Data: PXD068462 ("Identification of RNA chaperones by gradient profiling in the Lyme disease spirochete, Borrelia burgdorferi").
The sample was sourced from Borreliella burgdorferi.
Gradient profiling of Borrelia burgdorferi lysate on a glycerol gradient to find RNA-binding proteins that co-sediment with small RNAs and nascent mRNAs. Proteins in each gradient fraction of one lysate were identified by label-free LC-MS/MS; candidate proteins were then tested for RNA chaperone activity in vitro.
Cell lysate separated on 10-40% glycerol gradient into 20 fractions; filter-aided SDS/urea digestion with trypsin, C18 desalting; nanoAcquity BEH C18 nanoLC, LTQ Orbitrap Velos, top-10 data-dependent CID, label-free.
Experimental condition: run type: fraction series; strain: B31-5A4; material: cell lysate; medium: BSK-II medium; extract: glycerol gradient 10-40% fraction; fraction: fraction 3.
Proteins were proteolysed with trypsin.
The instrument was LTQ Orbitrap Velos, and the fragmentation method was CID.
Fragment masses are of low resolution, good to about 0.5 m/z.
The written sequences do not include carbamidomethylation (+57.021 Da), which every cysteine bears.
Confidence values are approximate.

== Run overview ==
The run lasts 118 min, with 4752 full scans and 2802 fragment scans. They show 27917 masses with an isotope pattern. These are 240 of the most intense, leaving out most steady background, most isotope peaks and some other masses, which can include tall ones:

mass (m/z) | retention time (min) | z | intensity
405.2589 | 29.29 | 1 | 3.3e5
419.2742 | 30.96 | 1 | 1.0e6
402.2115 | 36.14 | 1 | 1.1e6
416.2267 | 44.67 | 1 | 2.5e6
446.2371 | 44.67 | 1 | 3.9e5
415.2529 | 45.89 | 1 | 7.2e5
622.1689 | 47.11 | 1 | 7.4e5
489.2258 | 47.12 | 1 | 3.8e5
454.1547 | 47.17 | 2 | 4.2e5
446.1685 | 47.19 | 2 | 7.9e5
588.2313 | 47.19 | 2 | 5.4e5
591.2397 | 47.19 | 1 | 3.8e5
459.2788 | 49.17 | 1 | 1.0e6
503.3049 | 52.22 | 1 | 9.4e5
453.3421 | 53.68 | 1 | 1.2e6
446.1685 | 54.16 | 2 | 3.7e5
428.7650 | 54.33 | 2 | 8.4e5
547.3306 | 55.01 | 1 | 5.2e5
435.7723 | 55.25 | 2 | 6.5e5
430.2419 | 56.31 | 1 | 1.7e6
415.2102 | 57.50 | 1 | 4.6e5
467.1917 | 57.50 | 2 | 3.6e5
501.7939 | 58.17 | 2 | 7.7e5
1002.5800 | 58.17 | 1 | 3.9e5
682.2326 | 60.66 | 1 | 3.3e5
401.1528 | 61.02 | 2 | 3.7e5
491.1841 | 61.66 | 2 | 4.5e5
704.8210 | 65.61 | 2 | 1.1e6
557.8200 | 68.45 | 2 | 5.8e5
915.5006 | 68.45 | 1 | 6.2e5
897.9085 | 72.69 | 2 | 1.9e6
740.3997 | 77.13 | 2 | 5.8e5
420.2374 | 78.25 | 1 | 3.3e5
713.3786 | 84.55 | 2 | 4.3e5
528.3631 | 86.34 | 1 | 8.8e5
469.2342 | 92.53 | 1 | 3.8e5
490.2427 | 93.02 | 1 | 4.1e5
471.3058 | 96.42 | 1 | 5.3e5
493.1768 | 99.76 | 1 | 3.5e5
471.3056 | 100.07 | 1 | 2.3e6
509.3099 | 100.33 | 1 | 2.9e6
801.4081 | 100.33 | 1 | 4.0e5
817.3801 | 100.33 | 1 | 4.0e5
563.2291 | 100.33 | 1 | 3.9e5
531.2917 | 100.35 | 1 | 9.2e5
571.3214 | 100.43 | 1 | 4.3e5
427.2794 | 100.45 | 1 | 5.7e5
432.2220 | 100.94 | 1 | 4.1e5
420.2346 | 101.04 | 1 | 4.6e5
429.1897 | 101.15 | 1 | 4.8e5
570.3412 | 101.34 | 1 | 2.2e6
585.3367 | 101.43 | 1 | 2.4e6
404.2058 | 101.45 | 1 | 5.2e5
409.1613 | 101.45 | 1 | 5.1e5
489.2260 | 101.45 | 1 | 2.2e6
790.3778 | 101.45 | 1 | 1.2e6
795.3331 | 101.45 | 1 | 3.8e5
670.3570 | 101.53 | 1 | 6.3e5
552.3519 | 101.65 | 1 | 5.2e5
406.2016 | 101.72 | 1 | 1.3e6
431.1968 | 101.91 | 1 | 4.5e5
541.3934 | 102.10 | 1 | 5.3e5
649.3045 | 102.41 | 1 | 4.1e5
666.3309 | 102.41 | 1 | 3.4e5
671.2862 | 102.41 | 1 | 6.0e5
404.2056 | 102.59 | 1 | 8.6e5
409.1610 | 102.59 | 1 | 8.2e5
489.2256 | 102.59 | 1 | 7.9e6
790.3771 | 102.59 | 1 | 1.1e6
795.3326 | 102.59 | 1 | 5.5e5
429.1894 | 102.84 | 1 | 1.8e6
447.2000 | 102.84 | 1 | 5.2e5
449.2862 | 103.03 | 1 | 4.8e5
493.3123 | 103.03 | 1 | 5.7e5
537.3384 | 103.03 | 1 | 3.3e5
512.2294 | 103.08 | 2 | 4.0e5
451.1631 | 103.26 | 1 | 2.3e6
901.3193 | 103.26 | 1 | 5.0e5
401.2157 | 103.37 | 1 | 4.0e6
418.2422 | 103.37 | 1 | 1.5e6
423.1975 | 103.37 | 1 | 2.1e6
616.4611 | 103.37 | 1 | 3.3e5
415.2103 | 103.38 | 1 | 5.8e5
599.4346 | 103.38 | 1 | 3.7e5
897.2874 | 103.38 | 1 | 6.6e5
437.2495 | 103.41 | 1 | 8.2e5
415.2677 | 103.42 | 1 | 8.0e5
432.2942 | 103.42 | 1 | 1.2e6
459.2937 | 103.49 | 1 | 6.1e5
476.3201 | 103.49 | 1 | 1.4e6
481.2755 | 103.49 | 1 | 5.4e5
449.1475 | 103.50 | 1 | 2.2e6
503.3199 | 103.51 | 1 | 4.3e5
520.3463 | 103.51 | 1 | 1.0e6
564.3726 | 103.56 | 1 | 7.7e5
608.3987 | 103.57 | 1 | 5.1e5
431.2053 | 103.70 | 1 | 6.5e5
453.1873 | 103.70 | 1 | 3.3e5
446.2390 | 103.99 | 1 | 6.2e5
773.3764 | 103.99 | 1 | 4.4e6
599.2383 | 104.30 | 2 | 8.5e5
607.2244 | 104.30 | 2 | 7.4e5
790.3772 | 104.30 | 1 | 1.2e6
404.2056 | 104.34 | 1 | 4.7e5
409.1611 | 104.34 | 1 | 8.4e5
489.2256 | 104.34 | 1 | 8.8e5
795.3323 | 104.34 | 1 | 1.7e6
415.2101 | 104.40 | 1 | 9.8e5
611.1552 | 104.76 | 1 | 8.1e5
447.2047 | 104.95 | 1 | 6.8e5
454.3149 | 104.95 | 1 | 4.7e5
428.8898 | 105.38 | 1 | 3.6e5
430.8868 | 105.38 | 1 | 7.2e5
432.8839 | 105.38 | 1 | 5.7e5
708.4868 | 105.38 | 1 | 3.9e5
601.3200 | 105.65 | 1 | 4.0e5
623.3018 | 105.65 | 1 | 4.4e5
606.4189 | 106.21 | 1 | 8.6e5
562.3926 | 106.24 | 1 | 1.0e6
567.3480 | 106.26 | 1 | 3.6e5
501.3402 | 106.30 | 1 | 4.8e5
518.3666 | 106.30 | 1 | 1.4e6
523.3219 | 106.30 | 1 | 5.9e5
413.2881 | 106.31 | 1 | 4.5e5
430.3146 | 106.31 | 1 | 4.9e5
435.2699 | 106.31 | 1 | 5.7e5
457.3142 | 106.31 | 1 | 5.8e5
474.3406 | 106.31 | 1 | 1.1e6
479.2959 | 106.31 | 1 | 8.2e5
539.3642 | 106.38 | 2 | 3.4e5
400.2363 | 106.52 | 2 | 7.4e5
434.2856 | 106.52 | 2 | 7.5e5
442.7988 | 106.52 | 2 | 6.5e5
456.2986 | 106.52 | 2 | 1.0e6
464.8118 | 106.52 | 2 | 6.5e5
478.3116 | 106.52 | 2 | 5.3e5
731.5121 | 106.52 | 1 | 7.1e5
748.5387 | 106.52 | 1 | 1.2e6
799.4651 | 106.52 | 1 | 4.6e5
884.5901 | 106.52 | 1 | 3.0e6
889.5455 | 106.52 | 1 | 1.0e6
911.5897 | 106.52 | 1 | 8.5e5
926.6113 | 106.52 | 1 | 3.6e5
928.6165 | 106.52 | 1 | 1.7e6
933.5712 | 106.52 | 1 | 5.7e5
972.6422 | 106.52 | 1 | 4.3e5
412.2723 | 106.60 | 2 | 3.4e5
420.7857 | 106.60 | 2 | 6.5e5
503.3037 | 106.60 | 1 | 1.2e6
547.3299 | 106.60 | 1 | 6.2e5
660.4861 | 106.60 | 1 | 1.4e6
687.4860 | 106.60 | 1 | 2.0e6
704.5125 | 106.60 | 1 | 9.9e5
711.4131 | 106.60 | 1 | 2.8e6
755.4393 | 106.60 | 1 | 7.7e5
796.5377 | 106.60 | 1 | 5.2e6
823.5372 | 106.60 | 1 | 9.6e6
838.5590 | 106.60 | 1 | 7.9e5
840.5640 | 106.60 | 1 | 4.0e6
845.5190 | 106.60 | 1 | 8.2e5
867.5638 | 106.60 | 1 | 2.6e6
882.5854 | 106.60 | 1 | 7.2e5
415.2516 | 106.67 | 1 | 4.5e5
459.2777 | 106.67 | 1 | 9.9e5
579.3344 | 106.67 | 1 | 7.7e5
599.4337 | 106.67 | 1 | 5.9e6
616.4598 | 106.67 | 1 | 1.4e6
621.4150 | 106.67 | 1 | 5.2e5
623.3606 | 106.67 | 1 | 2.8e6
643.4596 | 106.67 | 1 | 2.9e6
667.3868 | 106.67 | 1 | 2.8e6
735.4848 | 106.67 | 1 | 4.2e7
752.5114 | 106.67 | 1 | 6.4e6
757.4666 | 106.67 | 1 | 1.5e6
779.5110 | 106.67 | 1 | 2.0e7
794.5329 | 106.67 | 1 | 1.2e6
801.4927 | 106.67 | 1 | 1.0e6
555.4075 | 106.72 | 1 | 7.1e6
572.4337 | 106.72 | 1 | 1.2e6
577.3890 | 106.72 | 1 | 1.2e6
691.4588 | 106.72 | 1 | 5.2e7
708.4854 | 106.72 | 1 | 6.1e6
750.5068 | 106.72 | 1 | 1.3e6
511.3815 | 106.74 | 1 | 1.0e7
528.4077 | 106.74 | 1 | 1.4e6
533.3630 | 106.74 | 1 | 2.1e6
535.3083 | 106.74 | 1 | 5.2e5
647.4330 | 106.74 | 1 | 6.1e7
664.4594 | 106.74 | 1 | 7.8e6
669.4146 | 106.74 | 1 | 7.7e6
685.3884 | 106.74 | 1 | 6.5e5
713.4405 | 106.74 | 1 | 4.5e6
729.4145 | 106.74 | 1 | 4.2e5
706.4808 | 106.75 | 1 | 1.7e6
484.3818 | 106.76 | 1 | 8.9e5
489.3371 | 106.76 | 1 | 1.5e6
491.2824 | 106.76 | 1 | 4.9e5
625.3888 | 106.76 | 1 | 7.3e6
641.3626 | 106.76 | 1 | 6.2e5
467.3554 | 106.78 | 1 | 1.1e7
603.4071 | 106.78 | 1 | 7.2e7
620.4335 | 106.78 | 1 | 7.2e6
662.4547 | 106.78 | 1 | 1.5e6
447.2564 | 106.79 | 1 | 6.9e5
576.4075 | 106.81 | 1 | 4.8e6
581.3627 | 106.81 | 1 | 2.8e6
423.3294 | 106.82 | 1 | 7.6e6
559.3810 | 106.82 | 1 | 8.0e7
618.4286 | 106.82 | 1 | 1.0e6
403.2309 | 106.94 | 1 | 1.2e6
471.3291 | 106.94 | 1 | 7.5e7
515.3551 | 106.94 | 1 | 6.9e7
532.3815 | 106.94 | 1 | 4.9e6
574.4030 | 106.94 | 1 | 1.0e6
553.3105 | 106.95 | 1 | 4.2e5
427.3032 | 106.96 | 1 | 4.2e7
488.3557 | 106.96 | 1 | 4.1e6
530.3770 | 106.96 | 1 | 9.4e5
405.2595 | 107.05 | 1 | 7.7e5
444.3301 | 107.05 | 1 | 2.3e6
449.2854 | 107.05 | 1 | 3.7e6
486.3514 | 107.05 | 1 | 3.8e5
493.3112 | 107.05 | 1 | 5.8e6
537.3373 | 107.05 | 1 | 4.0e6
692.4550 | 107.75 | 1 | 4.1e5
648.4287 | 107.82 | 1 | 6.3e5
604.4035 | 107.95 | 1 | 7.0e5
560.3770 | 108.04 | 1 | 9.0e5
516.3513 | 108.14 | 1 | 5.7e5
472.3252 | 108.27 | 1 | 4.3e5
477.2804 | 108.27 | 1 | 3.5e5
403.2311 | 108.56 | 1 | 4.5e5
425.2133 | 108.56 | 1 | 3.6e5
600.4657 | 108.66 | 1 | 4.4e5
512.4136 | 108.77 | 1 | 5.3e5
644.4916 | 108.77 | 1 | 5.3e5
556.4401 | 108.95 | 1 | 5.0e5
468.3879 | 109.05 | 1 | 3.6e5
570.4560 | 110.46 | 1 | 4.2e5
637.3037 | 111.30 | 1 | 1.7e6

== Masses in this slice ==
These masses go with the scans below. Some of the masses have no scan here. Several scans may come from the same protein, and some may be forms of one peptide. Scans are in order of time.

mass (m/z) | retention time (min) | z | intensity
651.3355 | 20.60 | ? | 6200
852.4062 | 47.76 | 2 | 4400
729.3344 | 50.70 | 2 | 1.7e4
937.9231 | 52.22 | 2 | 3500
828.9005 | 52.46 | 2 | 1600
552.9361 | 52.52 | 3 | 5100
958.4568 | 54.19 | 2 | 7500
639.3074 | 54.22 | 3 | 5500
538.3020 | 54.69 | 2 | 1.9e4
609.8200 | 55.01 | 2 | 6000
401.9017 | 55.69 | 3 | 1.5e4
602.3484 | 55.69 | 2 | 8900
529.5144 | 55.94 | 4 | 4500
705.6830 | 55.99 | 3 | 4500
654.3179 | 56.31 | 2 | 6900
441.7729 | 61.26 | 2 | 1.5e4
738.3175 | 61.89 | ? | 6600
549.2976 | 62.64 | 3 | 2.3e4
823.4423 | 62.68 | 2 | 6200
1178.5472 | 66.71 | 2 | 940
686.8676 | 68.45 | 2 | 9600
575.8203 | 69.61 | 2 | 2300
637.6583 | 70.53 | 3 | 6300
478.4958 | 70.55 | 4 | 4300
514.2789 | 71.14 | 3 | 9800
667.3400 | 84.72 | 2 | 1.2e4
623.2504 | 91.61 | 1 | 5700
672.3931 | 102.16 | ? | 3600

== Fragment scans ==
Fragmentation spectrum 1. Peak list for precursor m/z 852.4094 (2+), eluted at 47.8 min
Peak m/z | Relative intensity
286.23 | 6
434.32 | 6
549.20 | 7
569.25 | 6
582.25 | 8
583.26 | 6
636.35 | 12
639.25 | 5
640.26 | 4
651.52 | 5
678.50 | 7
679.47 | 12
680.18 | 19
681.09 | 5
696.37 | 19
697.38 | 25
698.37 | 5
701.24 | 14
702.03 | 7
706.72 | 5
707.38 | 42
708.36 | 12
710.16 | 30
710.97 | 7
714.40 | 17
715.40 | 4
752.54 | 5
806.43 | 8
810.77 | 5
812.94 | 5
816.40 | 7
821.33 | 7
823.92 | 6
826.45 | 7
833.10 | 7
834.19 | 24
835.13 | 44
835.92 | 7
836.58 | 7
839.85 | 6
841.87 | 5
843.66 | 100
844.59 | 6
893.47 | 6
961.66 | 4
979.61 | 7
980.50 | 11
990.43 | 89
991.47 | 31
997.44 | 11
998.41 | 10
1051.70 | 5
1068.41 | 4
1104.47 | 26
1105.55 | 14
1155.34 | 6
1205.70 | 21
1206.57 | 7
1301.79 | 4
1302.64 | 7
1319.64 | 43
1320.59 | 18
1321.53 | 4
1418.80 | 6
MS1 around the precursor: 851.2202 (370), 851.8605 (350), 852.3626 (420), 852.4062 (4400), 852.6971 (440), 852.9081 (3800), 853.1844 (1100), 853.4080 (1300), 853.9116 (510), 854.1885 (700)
Shortlist:
* DGIVNTNPSVASDASEK | 99%
Source protein: Immunogenic protein P37 (BB_K45, O50846)
Peak labels:
ion	m/z
b3	286.23
y4	434.32
y5	549.20
b6-H2O	582.25
y6	636.35
b7-H2O	696.37
b7-NH3	697.38
b7-NH3 M+1	698.37
y7	707.38
y7 M+1	708.36
y14 2+	710.16
b7	714.40
b7 M+1	715.40
y8	806.43
p-H2O 2+	843.66
y9	893.47
b10-H2O	979.61
b10-NH3	980.50
y10	990.43
y10 M+1	991.47
b10	997.44
y11	1104.47
y11 M+1	1105.55
y12	1205.70
y12 M+1	1206.57
y13-NH3	1302.64
y13	1319.64
y13 M+1	1320.59
y14	1418.80

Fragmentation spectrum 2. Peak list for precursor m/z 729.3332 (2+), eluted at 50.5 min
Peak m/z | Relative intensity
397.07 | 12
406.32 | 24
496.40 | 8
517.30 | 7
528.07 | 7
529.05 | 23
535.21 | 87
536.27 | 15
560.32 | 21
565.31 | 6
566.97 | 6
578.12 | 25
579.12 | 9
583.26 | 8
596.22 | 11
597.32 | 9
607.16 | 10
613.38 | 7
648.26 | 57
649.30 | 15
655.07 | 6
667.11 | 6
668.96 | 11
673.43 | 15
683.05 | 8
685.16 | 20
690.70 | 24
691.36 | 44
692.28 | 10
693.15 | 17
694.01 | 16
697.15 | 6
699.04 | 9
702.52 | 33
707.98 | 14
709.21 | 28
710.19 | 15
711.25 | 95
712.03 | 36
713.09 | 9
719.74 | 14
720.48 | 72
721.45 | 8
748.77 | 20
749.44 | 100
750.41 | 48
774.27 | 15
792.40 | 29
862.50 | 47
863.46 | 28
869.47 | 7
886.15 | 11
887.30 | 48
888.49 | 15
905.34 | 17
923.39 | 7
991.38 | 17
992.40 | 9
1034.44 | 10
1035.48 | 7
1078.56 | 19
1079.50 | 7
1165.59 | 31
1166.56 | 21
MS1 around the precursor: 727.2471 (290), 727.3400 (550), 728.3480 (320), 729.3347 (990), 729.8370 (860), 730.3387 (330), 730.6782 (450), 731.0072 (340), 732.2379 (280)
Shortlist:
* EYSSEITIESDGK | 99%
Source protein: Phosphocarrier protein HPr (ptsH, O51507)
Peak labels:
ion	m/z
y4	406.32
y9 2+	496.40
y5-H2O	517.30
y5	535.21
y5 M+1	536.27
b5-H2O	578.12
b5-H2O M+1	579.12
b5	596.22
y6	648.26
y6 M+1	649.30
b6-H2O	691.36
b6-H2O M+1	692.28
b6	709.21
b6 M+1	710.19
p-H2O 2+	720.48
y7	749.44
y7 M+1	750.41
b7-H2O	792.40
y8	862.50
y8 M+1	863.46
b8-H2O	905.34
b8	923.39
y9	991.38
y9 M+1	992.40
b9-H2O	1034.44
b9-H2O M+1	1035.48
y10	1078.56
y10 M+1	1079.50
y11	1165.59
y11 M+1	1166.56

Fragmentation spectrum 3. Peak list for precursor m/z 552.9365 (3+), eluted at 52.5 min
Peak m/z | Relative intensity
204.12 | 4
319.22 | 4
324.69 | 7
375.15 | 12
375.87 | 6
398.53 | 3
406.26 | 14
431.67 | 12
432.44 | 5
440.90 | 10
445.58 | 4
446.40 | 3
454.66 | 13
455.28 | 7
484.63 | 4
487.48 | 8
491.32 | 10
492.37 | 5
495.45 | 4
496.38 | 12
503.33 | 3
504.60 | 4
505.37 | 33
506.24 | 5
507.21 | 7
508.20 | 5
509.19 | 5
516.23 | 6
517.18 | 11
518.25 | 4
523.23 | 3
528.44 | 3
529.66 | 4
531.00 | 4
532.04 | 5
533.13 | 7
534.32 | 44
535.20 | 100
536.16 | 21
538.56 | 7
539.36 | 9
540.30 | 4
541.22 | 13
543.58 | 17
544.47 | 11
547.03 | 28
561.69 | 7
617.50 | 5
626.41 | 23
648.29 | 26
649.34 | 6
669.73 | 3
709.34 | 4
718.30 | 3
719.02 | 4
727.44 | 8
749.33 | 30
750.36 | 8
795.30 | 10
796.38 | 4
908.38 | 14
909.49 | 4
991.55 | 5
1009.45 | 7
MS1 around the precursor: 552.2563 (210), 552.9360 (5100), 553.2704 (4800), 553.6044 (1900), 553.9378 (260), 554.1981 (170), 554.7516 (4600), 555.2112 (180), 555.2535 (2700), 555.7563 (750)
Compared with scan 2, the neutral mass is about 199.14 Da heavier. Shared peaks include scan 2's y4, y5, y6, y7 and y9. Moved by the same mass: that scan's b5 to 795.30 (b7 here), b6 to 908.38 (b8 here).
Shortlist:
* AKEYSSEITIESDGK | 99%
Source protein: Phosphocarrier protein HPr (ptsH, O51507)
Peak labels:
ion	m/z
y2	204.12
y3	319.22
y7 2+	375.15
y4	406.26
y8 2+	431.67
b8 2+	454.66
y9 2+ or b9-H2O 2+	496.38
b9 2+	505.37
y5-H2O	517.18
y5	535.20
y5 M+1	536.16
p-H2O 3+	547.03
b11 2+	626.41
y6	648.29
b13 2+	727.44
y7	749.33
y7 M+1	750.36
b7	795.30
b7 M+1	796.38
b8	908.38
b8 M+1	909.49
y9	991.55
b9	1009.45

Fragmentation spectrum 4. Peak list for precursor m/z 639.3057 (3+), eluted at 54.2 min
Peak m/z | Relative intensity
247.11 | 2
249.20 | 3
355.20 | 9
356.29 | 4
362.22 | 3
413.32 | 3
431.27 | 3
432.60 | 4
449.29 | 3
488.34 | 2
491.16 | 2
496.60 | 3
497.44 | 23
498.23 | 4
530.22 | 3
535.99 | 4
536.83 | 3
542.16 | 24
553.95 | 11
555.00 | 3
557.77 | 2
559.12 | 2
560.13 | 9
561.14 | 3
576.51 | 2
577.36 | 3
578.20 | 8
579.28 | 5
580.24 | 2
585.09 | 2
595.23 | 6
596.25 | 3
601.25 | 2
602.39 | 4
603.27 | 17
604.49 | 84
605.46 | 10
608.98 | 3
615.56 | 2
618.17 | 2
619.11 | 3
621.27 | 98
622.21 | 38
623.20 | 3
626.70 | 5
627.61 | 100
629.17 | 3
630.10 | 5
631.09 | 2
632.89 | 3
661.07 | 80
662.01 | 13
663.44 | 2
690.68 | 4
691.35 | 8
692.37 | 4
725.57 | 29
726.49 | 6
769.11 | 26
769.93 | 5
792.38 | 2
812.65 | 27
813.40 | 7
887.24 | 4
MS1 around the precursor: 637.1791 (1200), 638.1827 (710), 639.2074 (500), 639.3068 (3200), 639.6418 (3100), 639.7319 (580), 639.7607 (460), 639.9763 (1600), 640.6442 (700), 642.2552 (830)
Shortlist:
* EYSSEITIESDGKSVSGK | 99%
Source protein: Phosphocarrier protein HPr (ptsH, O51507)
Peak labels:
ion	m/z
b6 2+	355.20
y10 2+	497.44
y16 3+	542.16
y11 2+	553.95
b5-H2O	578.20
y12 2+	604.49
b11 2+	627.61
y13 2+	661.07
b6-H2O	691.35
b6-H2O M+1	692.37
y14 2+	725.57
y15 2+	769.11
b7-H2O	792.38
y16 2+	812.65

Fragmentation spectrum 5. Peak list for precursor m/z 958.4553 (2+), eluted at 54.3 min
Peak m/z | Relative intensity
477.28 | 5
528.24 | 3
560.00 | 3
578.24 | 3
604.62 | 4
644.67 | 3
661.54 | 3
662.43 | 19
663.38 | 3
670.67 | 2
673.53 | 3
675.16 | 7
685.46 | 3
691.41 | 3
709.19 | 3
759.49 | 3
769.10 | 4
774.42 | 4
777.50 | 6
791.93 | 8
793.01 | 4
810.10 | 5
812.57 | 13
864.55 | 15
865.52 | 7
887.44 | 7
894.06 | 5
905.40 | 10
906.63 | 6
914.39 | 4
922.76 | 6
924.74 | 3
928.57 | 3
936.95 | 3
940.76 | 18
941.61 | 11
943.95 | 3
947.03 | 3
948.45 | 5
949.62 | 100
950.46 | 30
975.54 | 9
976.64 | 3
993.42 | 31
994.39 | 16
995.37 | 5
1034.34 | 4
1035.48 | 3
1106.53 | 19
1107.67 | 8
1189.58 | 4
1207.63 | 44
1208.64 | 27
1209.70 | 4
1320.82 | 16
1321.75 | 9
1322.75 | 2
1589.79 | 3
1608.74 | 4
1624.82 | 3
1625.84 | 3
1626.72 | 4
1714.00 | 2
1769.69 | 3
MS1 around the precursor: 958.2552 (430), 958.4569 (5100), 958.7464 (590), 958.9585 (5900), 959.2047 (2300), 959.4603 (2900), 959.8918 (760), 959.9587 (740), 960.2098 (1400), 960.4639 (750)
Relative to scan 2, this peptide measures about 458.24 Da heavier. The peaks in common include that scan's b6. Shifted by that mass: that scan's y4 to 864.55 (y9 here), y5 to 993.42 (y10 here), y6 to 1106.53 (y11 here), y7 to 1207.63 (y12 here), y8 to 1320.82 (y13 here).
Shortlist:
* EYSSEITIESDGKSVSGK | 99%
Source protein: Phosphocarrier protein HPr (ptsH, O51507)
Peak labels:
ion	m/z
y5	477.28
b5-H2O	578.24
y7	662.43
y7 M+1	663.38
b6-H2O	691.41
b6	709.19
y8-H2O	759.49
y15 2+	769.10
y8	777.50
y16 2+	812.57
y9	864.55
y9 M+1	865.52
y17 2+	894.06
b8-H2O	905.40
p-H2O 2+	949.62
y10-H2O	975.54
y10	993.42
y10 M+1	994.39
y11	1106.53
y11 M+1	1107.67
y12-H2O	1189.58
y12	1207.63
y12 M+1	1208.64
y13	1320.82
y13 M+1	1321.75
b15-NH3	1608.74

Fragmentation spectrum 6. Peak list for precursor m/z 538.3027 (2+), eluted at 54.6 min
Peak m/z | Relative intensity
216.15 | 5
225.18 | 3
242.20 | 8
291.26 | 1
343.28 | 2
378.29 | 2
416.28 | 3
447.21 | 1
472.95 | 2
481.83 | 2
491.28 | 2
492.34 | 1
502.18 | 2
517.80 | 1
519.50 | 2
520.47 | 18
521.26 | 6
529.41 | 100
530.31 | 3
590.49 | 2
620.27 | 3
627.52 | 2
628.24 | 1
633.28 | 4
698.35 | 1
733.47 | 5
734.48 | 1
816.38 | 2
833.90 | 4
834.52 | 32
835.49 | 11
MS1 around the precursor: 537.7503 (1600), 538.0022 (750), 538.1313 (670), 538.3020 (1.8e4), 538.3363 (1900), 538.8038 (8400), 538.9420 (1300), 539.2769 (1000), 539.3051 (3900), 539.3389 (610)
Shortlist:
* LQTLELSSGK | 99%
Source protein: Phosphocarrier protein HPr (ptsH, O51507)
Peak labels:
ion	m/z
b2-NH3	225.18
b2	242.20
y3	291.26
b3	343.28
y4	378.29
y5	491.28
p-H2O 2+	529.41
y6	620.27
y7	733.47
y7 M+1	734.48
y8	834.52
y8 M+1	835.49

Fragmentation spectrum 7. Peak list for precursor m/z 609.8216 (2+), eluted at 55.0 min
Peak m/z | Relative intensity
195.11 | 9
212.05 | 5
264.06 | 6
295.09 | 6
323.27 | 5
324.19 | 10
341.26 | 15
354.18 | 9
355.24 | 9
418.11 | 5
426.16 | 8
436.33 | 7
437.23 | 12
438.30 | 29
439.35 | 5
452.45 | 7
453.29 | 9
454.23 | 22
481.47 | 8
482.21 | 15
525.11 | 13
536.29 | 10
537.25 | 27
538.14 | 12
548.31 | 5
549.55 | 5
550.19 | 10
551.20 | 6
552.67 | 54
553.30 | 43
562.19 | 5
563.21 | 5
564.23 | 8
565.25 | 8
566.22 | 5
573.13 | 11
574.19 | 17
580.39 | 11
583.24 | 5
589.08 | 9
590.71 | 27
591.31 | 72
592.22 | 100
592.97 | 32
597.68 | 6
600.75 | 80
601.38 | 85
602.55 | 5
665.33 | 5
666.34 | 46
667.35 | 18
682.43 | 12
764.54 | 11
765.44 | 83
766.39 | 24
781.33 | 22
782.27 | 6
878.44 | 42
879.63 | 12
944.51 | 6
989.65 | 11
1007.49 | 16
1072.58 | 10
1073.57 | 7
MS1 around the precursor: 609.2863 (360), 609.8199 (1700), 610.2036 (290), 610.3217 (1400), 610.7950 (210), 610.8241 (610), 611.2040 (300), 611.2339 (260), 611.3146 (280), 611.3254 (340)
Shortlist:
* NPEIVEVYQK | 99%
Source protein: Protein GrpE (grpE, P28609)
Peak labels:
ion	m/z
b2-NH3	195.11
b2	212.05
b3-H2O	323.27
b3-NH3	324.19
b3	341.26
a4	426.16
b4-H2O	436.33
b4-NH3	437.23
y3	438.30
y3 M+1	439.35
b4	454.23
b5-NH3	536.29
y4	537.25
y4 M+1	538.14
y9 2+	552.67
b5	553.30
p-H2O 2+	600.75
b6-NH3	665.33
y5	666.34
y5 M+1	667.35
b6	682.43
y6	765.44
y6 M+1	766.39
b7	781.33
b7 M+1	782.27
y7	878.44
y7 M+1	879.63
b8	944.51
y8	1007.49
b9	1072.58
b9 M+1	1073.57

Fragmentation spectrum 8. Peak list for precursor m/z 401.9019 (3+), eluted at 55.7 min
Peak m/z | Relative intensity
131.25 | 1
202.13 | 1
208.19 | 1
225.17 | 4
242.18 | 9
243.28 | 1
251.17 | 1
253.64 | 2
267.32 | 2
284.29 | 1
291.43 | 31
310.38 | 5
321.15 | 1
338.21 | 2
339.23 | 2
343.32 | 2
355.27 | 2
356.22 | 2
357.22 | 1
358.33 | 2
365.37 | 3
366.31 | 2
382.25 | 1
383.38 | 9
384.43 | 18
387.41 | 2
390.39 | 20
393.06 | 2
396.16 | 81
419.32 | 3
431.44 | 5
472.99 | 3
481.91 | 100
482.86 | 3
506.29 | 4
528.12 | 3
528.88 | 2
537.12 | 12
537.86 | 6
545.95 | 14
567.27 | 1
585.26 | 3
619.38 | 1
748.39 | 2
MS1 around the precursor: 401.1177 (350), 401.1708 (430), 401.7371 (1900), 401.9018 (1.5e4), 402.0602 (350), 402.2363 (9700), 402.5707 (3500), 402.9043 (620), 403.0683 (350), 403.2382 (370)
Against scan 6, the neutral mass is about 128.09 Da heavier. Shared peaks include scan 6's b2. Shifted by that mass: that scan's y3 to 419.32 (y4 here), y4 to 506.29 (y5 here), y5 to 619.38 (y6 here).
Shortlist:
* LQTLELSSGKK | 99%
Source protein: Phosphocarrier protein HPr (ptsH, O51507)
Peak labels:
ion	m/z
b2-NH3	225.17
b2	242.18
y5 2+	253.64
y6 2+	310.38
b7-H2O 2+	384.43
p-H2O 3+	396.16
y4	419.32
y8 2+	431.44
y9-H2O 2+	472.99
y9 2+	481.91
y5	506.29
y10-H2O 2+	537.12
y10 2+	545.95
b5	585.26
y6	619.38

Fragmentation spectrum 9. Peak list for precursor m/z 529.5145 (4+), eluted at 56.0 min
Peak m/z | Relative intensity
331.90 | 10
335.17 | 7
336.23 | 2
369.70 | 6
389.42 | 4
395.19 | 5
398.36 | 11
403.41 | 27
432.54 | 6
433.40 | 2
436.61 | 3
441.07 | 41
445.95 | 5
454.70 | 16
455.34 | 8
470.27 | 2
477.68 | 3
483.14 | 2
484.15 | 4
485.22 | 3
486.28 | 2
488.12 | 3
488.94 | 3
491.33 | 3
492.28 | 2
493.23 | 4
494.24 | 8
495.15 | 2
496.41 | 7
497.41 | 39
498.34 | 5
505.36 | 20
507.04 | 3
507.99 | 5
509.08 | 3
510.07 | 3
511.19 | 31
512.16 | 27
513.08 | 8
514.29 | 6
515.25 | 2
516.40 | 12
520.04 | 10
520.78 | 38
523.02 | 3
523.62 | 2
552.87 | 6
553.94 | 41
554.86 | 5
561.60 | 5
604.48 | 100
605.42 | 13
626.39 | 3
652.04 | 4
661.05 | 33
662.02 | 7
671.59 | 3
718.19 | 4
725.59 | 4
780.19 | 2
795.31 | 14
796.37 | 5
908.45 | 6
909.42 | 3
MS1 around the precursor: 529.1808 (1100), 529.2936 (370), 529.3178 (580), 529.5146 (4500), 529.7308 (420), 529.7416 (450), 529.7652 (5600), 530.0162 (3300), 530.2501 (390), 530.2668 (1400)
Against scan 4, this peptide measures about 199.13 Da heavier. Shared peaks include that scan's y10 2+, y11 2+, y12 2+ and y13 2+. Moved by the same mass, divided by the ion's charge: that scan's b6 2+ to 454.70 (b8 2+ here).
Shortlist:
* AKEYSSEITIESDGKSVSGK | 99%
Source protein: Phosphocarrier protein HPr (ptsH, O51507)
Peak labels:
ion	m/z
y7 2+ or y10 3+	331.90
b7 2+	398.36
y12 3+	403.41
y13 3+	441.07
b8 2+	454.70
y10 2+	497.41
b9 2+	505.36
y11 2+	553.94
y12 2+	604.48
y13 2+	661.05
b7	795.31
b7 M+1	796.37
b8	908.45
b8 M+1	909.42

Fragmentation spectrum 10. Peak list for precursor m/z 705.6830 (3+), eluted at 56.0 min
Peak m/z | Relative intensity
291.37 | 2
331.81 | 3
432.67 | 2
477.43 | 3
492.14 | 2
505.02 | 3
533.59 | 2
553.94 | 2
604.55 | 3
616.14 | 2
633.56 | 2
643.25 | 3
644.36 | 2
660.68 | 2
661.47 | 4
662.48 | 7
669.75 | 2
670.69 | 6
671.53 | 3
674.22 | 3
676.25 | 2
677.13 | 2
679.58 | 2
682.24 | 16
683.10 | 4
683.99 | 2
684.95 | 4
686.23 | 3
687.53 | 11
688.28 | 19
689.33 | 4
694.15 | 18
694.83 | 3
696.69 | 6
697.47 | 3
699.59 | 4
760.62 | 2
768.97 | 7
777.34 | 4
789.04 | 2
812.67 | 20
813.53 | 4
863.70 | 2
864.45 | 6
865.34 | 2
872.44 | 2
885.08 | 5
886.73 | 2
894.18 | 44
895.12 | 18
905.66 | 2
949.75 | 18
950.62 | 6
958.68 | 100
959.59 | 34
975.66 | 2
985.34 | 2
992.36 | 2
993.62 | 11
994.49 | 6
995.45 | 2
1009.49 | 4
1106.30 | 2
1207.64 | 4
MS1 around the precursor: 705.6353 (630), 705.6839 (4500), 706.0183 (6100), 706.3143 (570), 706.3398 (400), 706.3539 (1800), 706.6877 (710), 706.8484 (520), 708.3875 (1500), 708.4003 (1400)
Relative to scan 5, this peptide measures about 199.13 Da heavier. Shared peaks include scan 5's y5, y7, y9, y10, y12, y15 2+, y16 2+ and y17 2+.
Shortlist:
* AKEYSSEITIESDGKSVSGK | 99%
Source protein: Phosphocarrier protein HPr (ptsH, O51507)
Peak labels:
ion	m/z
y3	291.37
y5	477.43
b4	492.14
y12 2+	604.55
y7	662.48
y19 3+	682.24
y15 2+	768.97
y16 2+	812.67
y9	864.45
y9 M+1	865.34
y17 2+	894.18
y18-H2O 2+	949.75
y18 2+	958.68
y10	993.62
y10 M+1	994.49
b9	1009.49
y12	1207.64

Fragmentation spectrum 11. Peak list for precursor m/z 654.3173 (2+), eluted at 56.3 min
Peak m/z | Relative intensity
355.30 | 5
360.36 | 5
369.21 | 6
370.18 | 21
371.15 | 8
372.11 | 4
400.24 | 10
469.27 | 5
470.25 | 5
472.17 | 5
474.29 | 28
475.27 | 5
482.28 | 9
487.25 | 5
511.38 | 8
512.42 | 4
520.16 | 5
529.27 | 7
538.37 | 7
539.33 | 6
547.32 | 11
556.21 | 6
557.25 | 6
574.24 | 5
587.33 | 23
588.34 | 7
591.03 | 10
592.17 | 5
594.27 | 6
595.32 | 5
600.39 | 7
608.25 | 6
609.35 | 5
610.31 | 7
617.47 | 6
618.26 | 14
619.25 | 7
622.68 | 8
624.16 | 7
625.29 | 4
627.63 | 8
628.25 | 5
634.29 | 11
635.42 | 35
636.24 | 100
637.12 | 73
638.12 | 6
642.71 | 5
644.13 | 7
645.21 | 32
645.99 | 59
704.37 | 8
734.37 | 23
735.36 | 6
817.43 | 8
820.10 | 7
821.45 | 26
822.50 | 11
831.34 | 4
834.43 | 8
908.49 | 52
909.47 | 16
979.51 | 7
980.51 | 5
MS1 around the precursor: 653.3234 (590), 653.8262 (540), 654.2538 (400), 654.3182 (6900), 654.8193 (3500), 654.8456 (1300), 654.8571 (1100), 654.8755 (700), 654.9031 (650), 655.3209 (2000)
Shortlist:
* VDNASSFLNNAR | 99%
Source protein: Immunogenic protein P37 (BB_K45, O50846)
Peak labels:
ion	m/z
y3	360.36
b4	400.24
b5-H2O	469.27
y4	474.29
y4 M+1	475.27
b5	487.25
y10 2+	547.32
b6-H2O	556.21
b6	574.24
y5	587.33
y5 M+1	588.34
p-H2O 2+	645.21
b7-NH3	704.37
y6	734.37
y6 M+1	735.36
b8-NH3	817.43
y7	821.45
y7 M+1	822.50
b8	834.43
y8	908.49
y8 M+1	909.47
y9	979.51
y9 M+1	980.51

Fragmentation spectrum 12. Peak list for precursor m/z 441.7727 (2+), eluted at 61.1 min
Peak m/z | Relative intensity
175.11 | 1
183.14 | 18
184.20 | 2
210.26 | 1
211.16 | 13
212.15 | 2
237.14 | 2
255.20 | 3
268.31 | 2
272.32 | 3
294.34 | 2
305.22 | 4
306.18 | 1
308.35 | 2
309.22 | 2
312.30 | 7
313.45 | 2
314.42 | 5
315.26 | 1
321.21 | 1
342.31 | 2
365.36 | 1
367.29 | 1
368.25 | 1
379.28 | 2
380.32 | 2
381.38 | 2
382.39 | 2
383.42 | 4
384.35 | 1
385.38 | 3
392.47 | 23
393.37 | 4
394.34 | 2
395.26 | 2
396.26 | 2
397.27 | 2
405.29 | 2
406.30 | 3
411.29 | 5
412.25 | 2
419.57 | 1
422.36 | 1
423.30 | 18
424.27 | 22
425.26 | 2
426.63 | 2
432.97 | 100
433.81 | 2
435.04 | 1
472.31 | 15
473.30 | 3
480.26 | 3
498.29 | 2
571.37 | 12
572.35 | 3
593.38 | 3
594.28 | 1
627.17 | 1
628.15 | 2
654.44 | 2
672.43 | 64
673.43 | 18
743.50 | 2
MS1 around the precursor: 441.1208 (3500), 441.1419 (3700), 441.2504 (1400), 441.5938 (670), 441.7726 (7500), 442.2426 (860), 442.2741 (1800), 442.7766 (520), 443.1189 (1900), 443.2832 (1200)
Shortlist: none found

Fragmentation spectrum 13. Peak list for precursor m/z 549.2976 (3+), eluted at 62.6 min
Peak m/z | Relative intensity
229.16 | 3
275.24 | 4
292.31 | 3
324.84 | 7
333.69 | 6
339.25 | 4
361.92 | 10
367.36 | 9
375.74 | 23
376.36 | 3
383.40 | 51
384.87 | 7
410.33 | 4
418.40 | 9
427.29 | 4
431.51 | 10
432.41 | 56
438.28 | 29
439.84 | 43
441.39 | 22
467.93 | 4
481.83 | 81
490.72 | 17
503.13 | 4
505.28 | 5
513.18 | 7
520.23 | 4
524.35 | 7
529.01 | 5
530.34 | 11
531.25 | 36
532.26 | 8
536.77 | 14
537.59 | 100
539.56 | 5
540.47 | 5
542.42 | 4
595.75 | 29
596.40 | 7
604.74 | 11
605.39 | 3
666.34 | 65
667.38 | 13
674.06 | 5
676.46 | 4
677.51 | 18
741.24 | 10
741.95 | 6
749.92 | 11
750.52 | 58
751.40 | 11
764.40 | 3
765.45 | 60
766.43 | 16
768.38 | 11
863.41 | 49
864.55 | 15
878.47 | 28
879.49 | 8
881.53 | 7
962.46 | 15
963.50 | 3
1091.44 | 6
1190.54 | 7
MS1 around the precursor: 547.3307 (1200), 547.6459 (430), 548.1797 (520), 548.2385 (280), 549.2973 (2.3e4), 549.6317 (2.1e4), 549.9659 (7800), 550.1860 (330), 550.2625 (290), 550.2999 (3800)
Against scan 7, this peptide measures about 427.24 Da heavier. The peaks in common include that scan's y3, y5, y6 and y7. Moved by the same mass: that scan's b3 to 768.38 (b7 here), b4 to 881.53 (b8 here).
Shortlist:
* EGLKNPEIVEVYQK | 99%
Source protein: Protein GrpE (grpE, P28609)
Peak labels:
ion	m/z
y2	275.24
y5 2+	333.69
b7-H2O 2+	375.74
y6 2+	383.40
b7 2+	384.87
b4-H2O	410.33
b8-H2O 2+	432.41
y3	438.28
y7 2+	439.84
b8 2+	441.39
b9-H2O 2+	481.83
b9 2+	490.72
y4-NH3	520.23
b5-H2O	524.35
b5	542.42
b11 2+	604.74
y5	666.34
y5 M+1	667.38
y11 2+	674.06
b12-H2O 2+	677.51
b13 2+	750.52
y6	765.45
y6 M+1	766.43
b7	768.38
y7	878.47
y7 M+1	879.49
b8	881.53

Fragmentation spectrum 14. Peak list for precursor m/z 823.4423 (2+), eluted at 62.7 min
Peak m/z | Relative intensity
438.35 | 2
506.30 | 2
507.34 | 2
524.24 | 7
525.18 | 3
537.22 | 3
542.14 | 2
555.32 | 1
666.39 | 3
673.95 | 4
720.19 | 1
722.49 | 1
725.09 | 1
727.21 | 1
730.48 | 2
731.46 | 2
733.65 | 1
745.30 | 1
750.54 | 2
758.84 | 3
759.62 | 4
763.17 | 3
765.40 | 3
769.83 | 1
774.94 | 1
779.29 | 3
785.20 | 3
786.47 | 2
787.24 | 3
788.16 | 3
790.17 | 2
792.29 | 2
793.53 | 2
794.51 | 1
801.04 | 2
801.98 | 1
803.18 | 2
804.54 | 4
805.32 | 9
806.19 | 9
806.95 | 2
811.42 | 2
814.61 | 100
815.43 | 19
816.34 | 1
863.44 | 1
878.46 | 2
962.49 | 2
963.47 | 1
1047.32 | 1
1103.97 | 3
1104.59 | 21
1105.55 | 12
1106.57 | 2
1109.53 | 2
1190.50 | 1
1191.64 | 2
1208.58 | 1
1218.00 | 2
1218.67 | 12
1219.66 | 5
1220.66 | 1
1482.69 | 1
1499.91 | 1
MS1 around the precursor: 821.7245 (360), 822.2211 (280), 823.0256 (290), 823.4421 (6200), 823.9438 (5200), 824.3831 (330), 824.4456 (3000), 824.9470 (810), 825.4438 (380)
Same neutral mass as scan 13, at another charge and at about the same time. Recurring here: scan 13's y3, y5, y6, y7 and y11 2+.
Shortlist:
* EGLKNPEIVEVYQK | 99%
Source protein: Protein GrpE (grpE, P28609)
Peak labels:
ion	m/z
y3	438.35
b5-H2O	524.24
y4	537.22
y5	666.39
y11 2+	673.95
y12 2+	730.48
y13 2+	758.84
y6	765.40
p-H2O 2+	814.61
y7	878.46
y9	1104.59
y9 M+1	1105.55
y10	1218.67
y10 M+1	1219.66

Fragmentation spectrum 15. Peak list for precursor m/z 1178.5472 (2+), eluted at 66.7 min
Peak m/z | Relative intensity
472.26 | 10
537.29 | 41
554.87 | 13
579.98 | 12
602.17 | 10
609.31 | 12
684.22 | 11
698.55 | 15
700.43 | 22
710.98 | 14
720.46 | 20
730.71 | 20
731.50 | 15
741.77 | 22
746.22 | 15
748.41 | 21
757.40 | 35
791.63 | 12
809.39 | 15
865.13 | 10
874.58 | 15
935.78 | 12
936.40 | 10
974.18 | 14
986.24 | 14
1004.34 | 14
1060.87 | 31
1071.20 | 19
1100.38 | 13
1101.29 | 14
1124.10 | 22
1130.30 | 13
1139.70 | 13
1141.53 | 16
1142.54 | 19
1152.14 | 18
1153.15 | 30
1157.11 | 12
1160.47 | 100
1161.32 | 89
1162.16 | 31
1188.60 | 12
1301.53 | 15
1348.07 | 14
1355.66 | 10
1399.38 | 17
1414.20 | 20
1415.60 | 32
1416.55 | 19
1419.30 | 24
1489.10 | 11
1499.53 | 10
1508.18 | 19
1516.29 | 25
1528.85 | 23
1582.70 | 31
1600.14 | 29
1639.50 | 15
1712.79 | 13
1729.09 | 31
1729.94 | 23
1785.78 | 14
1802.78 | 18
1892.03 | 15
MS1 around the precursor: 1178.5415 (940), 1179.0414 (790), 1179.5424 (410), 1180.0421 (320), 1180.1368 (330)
Shortlist:
* AEDALQEALNNSNTQGYQYAR | 90%
Source protein: Immunogenic protein P37 (BB_K45, O50846)
Peak labels:
ion	m/z
a5	472.26
y4	537.29
y5	700.43
y6 or b7	757.40
y15 2+	865.13
y9	1100.38
y11	1301.53
y12	1415.60
y12 M+1	1416.55
y13	1528.85
b15-NH3 or y14-NH3	1582.70
y15	1729.09
y15 M+1	1729.94
b17-NH3	1802.78

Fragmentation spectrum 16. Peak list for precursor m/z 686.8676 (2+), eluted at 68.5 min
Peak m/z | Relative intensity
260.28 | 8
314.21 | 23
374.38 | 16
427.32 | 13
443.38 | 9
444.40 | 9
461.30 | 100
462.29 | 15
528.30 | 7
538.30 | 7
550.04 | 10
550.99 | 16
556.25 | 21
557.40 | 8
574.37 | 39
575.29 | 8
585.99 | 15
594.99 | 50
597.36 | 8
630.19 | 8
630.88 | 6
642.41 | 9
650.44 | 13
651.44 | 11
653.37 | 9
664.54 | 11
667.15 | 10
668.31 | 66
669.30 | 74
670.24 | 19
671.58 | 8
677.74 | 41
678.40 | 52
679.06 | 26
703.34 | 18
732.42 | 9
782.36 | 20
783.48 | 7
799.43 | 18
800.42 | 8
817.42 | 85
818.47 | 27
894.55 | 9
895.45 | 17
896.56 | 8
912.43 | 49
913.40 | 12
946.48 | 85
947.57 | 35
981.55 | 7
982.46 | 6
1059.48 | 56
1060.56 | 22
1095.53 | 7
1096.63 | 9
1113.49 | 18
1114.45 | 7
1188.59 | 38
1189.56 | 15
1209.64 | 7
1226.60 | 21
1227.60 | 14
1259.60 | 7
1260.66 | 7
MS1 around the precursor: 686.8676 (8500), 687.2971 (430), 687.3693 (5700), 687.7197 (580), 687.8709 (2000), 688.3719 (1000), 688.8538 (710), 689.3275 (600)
Shortlist:
* IAELENEISNLK | 99%
Source protein: Protein GrpE (grpE, P28609)
Peak labels:
ion	m/z
y2	260.28
b3	314.21
b4	427.32
y4	461.30
y4 M+1	462.29
a5	528.30
b5-H2O	538.30
b5	556.25
b5 M+1	557.40
y5	574.37
y5 M+1	575.29
y10 2+	594.99
y11 2+	630.19
b6-NH3	653.37
p-H2O 2+	677.74
y6	703.34
b7-NH3	782.36
b7-NH3 M+1	783.48
b7 or y7-H2O	799.43
y7	817.42
y7 M+1	818.47
b8-NH3	895.45
b8-NH3 M+1	896.56
b8	912.43
b8 M+1	913.40
y8	946.48
y8 M+1	947.57
b9-H2O	981.55
y9	1059.48
y9 M+1	1060.56
b10-H2O	1095.53
b10	1113.49
b10 M+1	1114.45
y10	1188.59
y10 M+1	1189.56
b11-NH3	1209.64
b11	1226.60
b11 M+1	1227.60
y11	1259.60
y11 M+1	1260.66

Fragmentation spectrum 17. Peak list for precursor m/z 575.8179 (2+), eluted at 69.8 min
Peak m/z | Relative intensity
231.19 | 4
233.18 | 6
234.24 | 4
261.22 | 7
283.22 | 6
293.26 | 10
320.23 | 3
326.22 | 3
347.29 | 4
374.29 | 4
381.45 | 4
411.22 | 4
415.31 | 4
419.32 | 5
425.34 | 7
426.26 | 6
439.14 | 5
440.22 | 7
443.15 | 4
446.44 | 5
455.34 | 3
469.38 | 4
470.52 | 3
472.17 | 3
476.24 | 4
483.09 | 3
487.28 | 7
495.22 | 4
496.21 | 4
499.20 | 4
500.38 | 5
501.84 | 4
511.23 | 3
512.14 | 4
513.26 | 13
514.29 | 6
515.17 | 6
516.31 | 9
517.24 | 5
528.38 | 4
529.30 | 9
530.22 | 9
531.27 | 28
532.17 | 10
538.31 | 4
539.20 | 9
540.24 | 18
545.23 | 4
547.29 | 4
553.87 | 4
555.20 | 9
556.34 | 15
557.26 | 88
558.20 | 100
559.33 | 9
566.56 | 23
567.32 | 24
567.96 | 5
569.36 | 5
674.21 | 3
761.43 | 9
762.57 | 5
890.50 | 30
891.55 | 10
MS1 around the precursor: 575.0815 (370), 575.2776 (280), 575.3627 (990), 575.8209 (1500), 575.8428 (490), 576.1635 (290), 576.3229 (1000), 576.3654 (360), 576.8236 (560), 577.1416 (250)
Shortlist:
* LFESVEVLSK | 90%
Source protein: Outer surface protein C (ospC, Q07337)
Peak labels:
ion	m/z
a2	233.18
b2	261.22
y3	347.29
y4	446.44
b5-H2O or y5-NH3	558.20
y7	761.43
y7 M+1	762.57
y8	890.50
y8 M+1	891.55

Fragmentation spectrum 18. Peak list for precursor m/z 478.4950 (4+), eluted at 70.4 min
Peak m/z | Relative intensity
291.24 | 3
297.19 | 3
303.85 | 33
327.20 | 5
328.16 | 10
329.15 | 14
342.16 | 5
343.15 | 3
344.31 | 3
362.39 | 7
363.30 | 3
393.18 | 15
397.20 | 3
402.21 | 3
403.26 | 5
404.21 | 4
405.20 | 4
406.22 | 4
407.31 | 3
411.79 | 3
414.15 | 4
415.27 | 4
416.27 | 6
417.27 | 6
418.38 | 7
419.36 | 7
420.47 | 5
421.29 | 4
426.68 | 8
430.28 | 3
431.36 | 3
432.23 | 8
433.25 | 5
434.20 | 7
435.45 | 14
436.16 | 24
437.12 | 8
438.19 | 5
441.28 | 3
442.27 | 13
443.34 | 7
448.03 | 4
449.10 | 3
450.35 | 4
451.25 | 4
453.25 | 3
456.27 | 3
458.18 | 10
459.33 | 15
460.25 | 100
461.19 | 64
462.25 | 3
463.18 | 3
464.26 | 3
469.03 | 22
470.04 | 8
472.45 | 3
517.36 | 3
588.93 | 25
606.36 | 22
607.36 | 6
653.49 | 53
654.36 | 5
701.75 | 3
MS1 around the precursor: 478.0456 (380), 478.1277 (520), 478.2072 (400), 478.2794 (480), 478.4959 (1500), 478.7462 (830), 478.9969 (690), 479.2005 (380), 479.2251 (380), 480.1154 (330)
Shortlist:
* VFKKAADETWEPFASGK | 90%
Source protein: Transthyretin (TTR, O46375, Bos taurus), a common contaminant
Peak labels:
ion	m/z
y3	291.24
y6 2+	303.85
b10 3+	393.18
b11 3+ or b8-H2O 2+	436.16
b10 2+	588.93
y6	606.36
y6 M+1	607.36
b11 2+	653.49

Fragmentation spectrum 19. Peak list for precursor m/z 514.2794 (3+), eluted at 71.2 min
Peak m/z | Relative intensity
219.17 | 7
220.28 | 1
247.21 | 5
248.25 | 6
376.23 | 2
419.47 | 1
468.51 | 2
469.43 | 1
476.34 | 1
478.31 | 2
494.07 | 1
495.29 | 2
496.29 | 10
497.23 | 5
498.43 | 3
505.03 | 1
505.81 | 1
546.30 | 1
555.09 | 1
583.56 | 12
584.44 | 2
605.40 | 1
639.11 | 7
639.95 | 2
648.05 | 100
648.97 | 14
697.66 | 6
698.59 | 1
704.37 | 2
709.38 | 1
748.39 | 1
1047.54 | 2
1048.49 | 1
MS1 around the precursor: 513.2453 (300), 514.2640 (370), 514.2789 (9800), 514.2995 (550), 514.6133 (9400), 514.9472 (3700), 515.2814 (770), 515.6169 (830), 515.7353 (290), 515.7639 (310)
Shortlist:
* FVEGLYKVELDTK | 99%
Source protein: Transthyretin (TTR, O46375, Bos taurus), a common contaminant
Peak labels:
ion	m/z
a2	219.17
b2	247.21
y2	248.25
y10 2+	583.56
y11 2+	648.05
y12 2+	697.66
b6	709.38

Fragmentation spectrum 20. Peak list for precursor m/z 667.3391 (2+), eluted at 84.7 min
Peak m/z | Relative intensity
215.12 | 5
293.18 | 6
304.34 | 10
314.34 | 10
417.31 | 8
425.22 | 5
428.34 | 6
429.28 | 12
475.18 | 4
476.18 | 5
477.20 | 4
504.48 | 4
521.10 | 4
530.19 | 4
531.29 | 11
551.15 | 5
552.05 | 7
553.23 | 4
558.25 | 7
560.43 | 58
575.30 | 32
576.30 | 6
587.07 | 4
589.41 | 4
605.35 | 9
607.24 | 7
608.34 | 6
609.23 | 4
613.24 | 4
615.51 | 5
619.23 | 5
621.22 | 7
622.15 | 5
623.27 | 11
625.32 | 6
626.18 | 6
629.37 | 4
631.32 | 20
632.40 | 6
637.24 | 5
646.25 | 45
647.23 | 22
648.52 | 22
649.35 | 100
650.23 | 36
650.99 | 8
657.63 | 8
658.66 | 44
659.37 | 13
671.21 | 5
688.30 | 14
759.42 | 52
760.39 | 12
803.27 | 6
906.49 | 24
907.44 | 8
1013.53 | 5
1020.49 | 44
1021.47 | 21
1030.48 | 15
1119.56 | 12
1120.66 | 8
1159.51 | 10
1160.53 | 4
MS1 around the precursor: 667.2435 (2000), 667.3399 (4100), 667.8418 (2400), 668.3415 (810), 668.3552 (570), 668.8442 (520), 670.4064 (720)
Shortlist:
* DVVNFLDNLER | 99%
Source protein: Protein GrpE (grpE, P28609)
Peak labels:
ion	m/z
b2	215.12
y2	304.34
b3	314.34
y3	417.31
b4	428.34
y4	531.29
b5-NH3	558.25
y9 2+	560.43
b5	575.30
b5 M+1	576.30
y5-NH3	629.37
y5	646.25
y5 M+1	647.23
p-H2O 2+	658.66
b6	688.30
y6	759.42
y6 M+1	760.39
b7	803.27
y7	906.49
y7 M+1	907.44
b9-NH3	1013.53
y8	1020.49
y8 M+1	1021.47
b9	1030.48
y9	1119.56
y9 M+1	1120.66
b10	1159.51
b10 M+1	1160.53

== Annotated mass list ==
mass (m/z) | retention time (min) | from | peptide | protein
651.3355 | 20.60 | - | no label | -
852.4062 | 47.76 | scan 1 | DGIVNTNPSVASDASEK | Immunogenic protein P37 (O50846)
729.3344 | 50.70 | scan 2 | EYSSEITIESDGK | ptsH
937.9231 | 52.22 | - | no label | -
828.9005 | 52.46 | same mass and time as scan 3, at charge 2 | AKEYSSEITIESDGK | ptsH
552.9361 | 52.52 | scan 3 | AKEYSSEITIESDGK | ptsH
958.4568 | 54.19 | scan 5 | EYSSEITIESDGKSVSGK | ptsH
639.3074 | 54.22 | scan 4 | EYSSEITIESDGKSVSGK | ptsH
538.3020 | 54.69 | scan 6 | LQTLELSSGK | ptsH
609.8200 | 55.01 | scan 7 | NPEIVEVYQK | grpE
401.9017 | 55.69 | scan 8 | LQTLELSSGKK | ptsH
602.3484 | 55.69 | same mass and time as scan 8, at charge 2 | LQTLELSSGKK | ptsH
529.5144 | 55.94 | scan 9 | AKEYSSEITIESDGKSVSGK | ptsH
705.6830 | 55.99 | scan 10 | AKEYSSEITIESDGKSVSGK | ptsH
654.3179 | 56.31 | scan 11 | VDNASSFLNNAR | Immunogenic protein P37 (O50846)
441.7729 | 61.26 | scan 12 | no label | -
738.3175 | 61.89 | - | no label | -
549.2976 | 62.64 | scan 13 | EGLKNPEIVEVYQK | grpE
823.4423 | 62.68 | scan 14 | EGLKNPEIVEVYQK | grpE
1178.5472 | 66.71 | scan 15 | AEDALQEALNNSNTQGYQYAR | Immunogenic protein P37 (O50846)
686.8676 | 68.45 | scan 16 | IAELENEISNLK | grpE
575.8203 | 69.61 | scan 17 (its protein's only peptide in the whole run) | LFESVEVLSK | ospC (rests on one peptide)
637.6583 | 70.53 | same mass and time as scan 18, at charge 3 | VFKKAADETWEPFASGK | TTR of Bos taurus, a contaminant
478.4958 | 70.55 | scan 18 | VFKKAADETWEPFASGK | TTR of Bos taurus, a contaminant
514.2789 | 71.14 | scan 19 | FVEGLYKVELDTK | TTR of Bos taurus, a contaminant
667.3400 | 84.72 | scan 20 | DVVNFLDNLER | grpE
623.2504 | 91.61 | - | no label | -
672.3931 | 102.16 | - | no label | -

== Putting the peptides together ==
- Scans 1, 11 and 15: 3 peptides of Immunogenic protein P37 (BB_K45, O50846). These scans cover residues 92-108, 162-173 and 225-245 of its 301 residues.
- Scans 2, 3, 4, 5, 6, 8, 9 and 10: 6 peptides of Phosphocarrier protein HPr (ptsH, O51507). These scans cover residues 26-45 and 50-60 of its 86 residues.
- Scans 7, 13, 14, 16 and 20: 4 peptides of Protein GrpE (grpE, P28609). These scans cover residues 38-49, 84-94 and 153-166 of its 187 residues.
- Scans 18 and 19: 2 peptides of Transthyretin (TTR, O46375, Bos taurus), a common contaminant. These scans cover residues 52-68 and 84-96 of its 147 residues.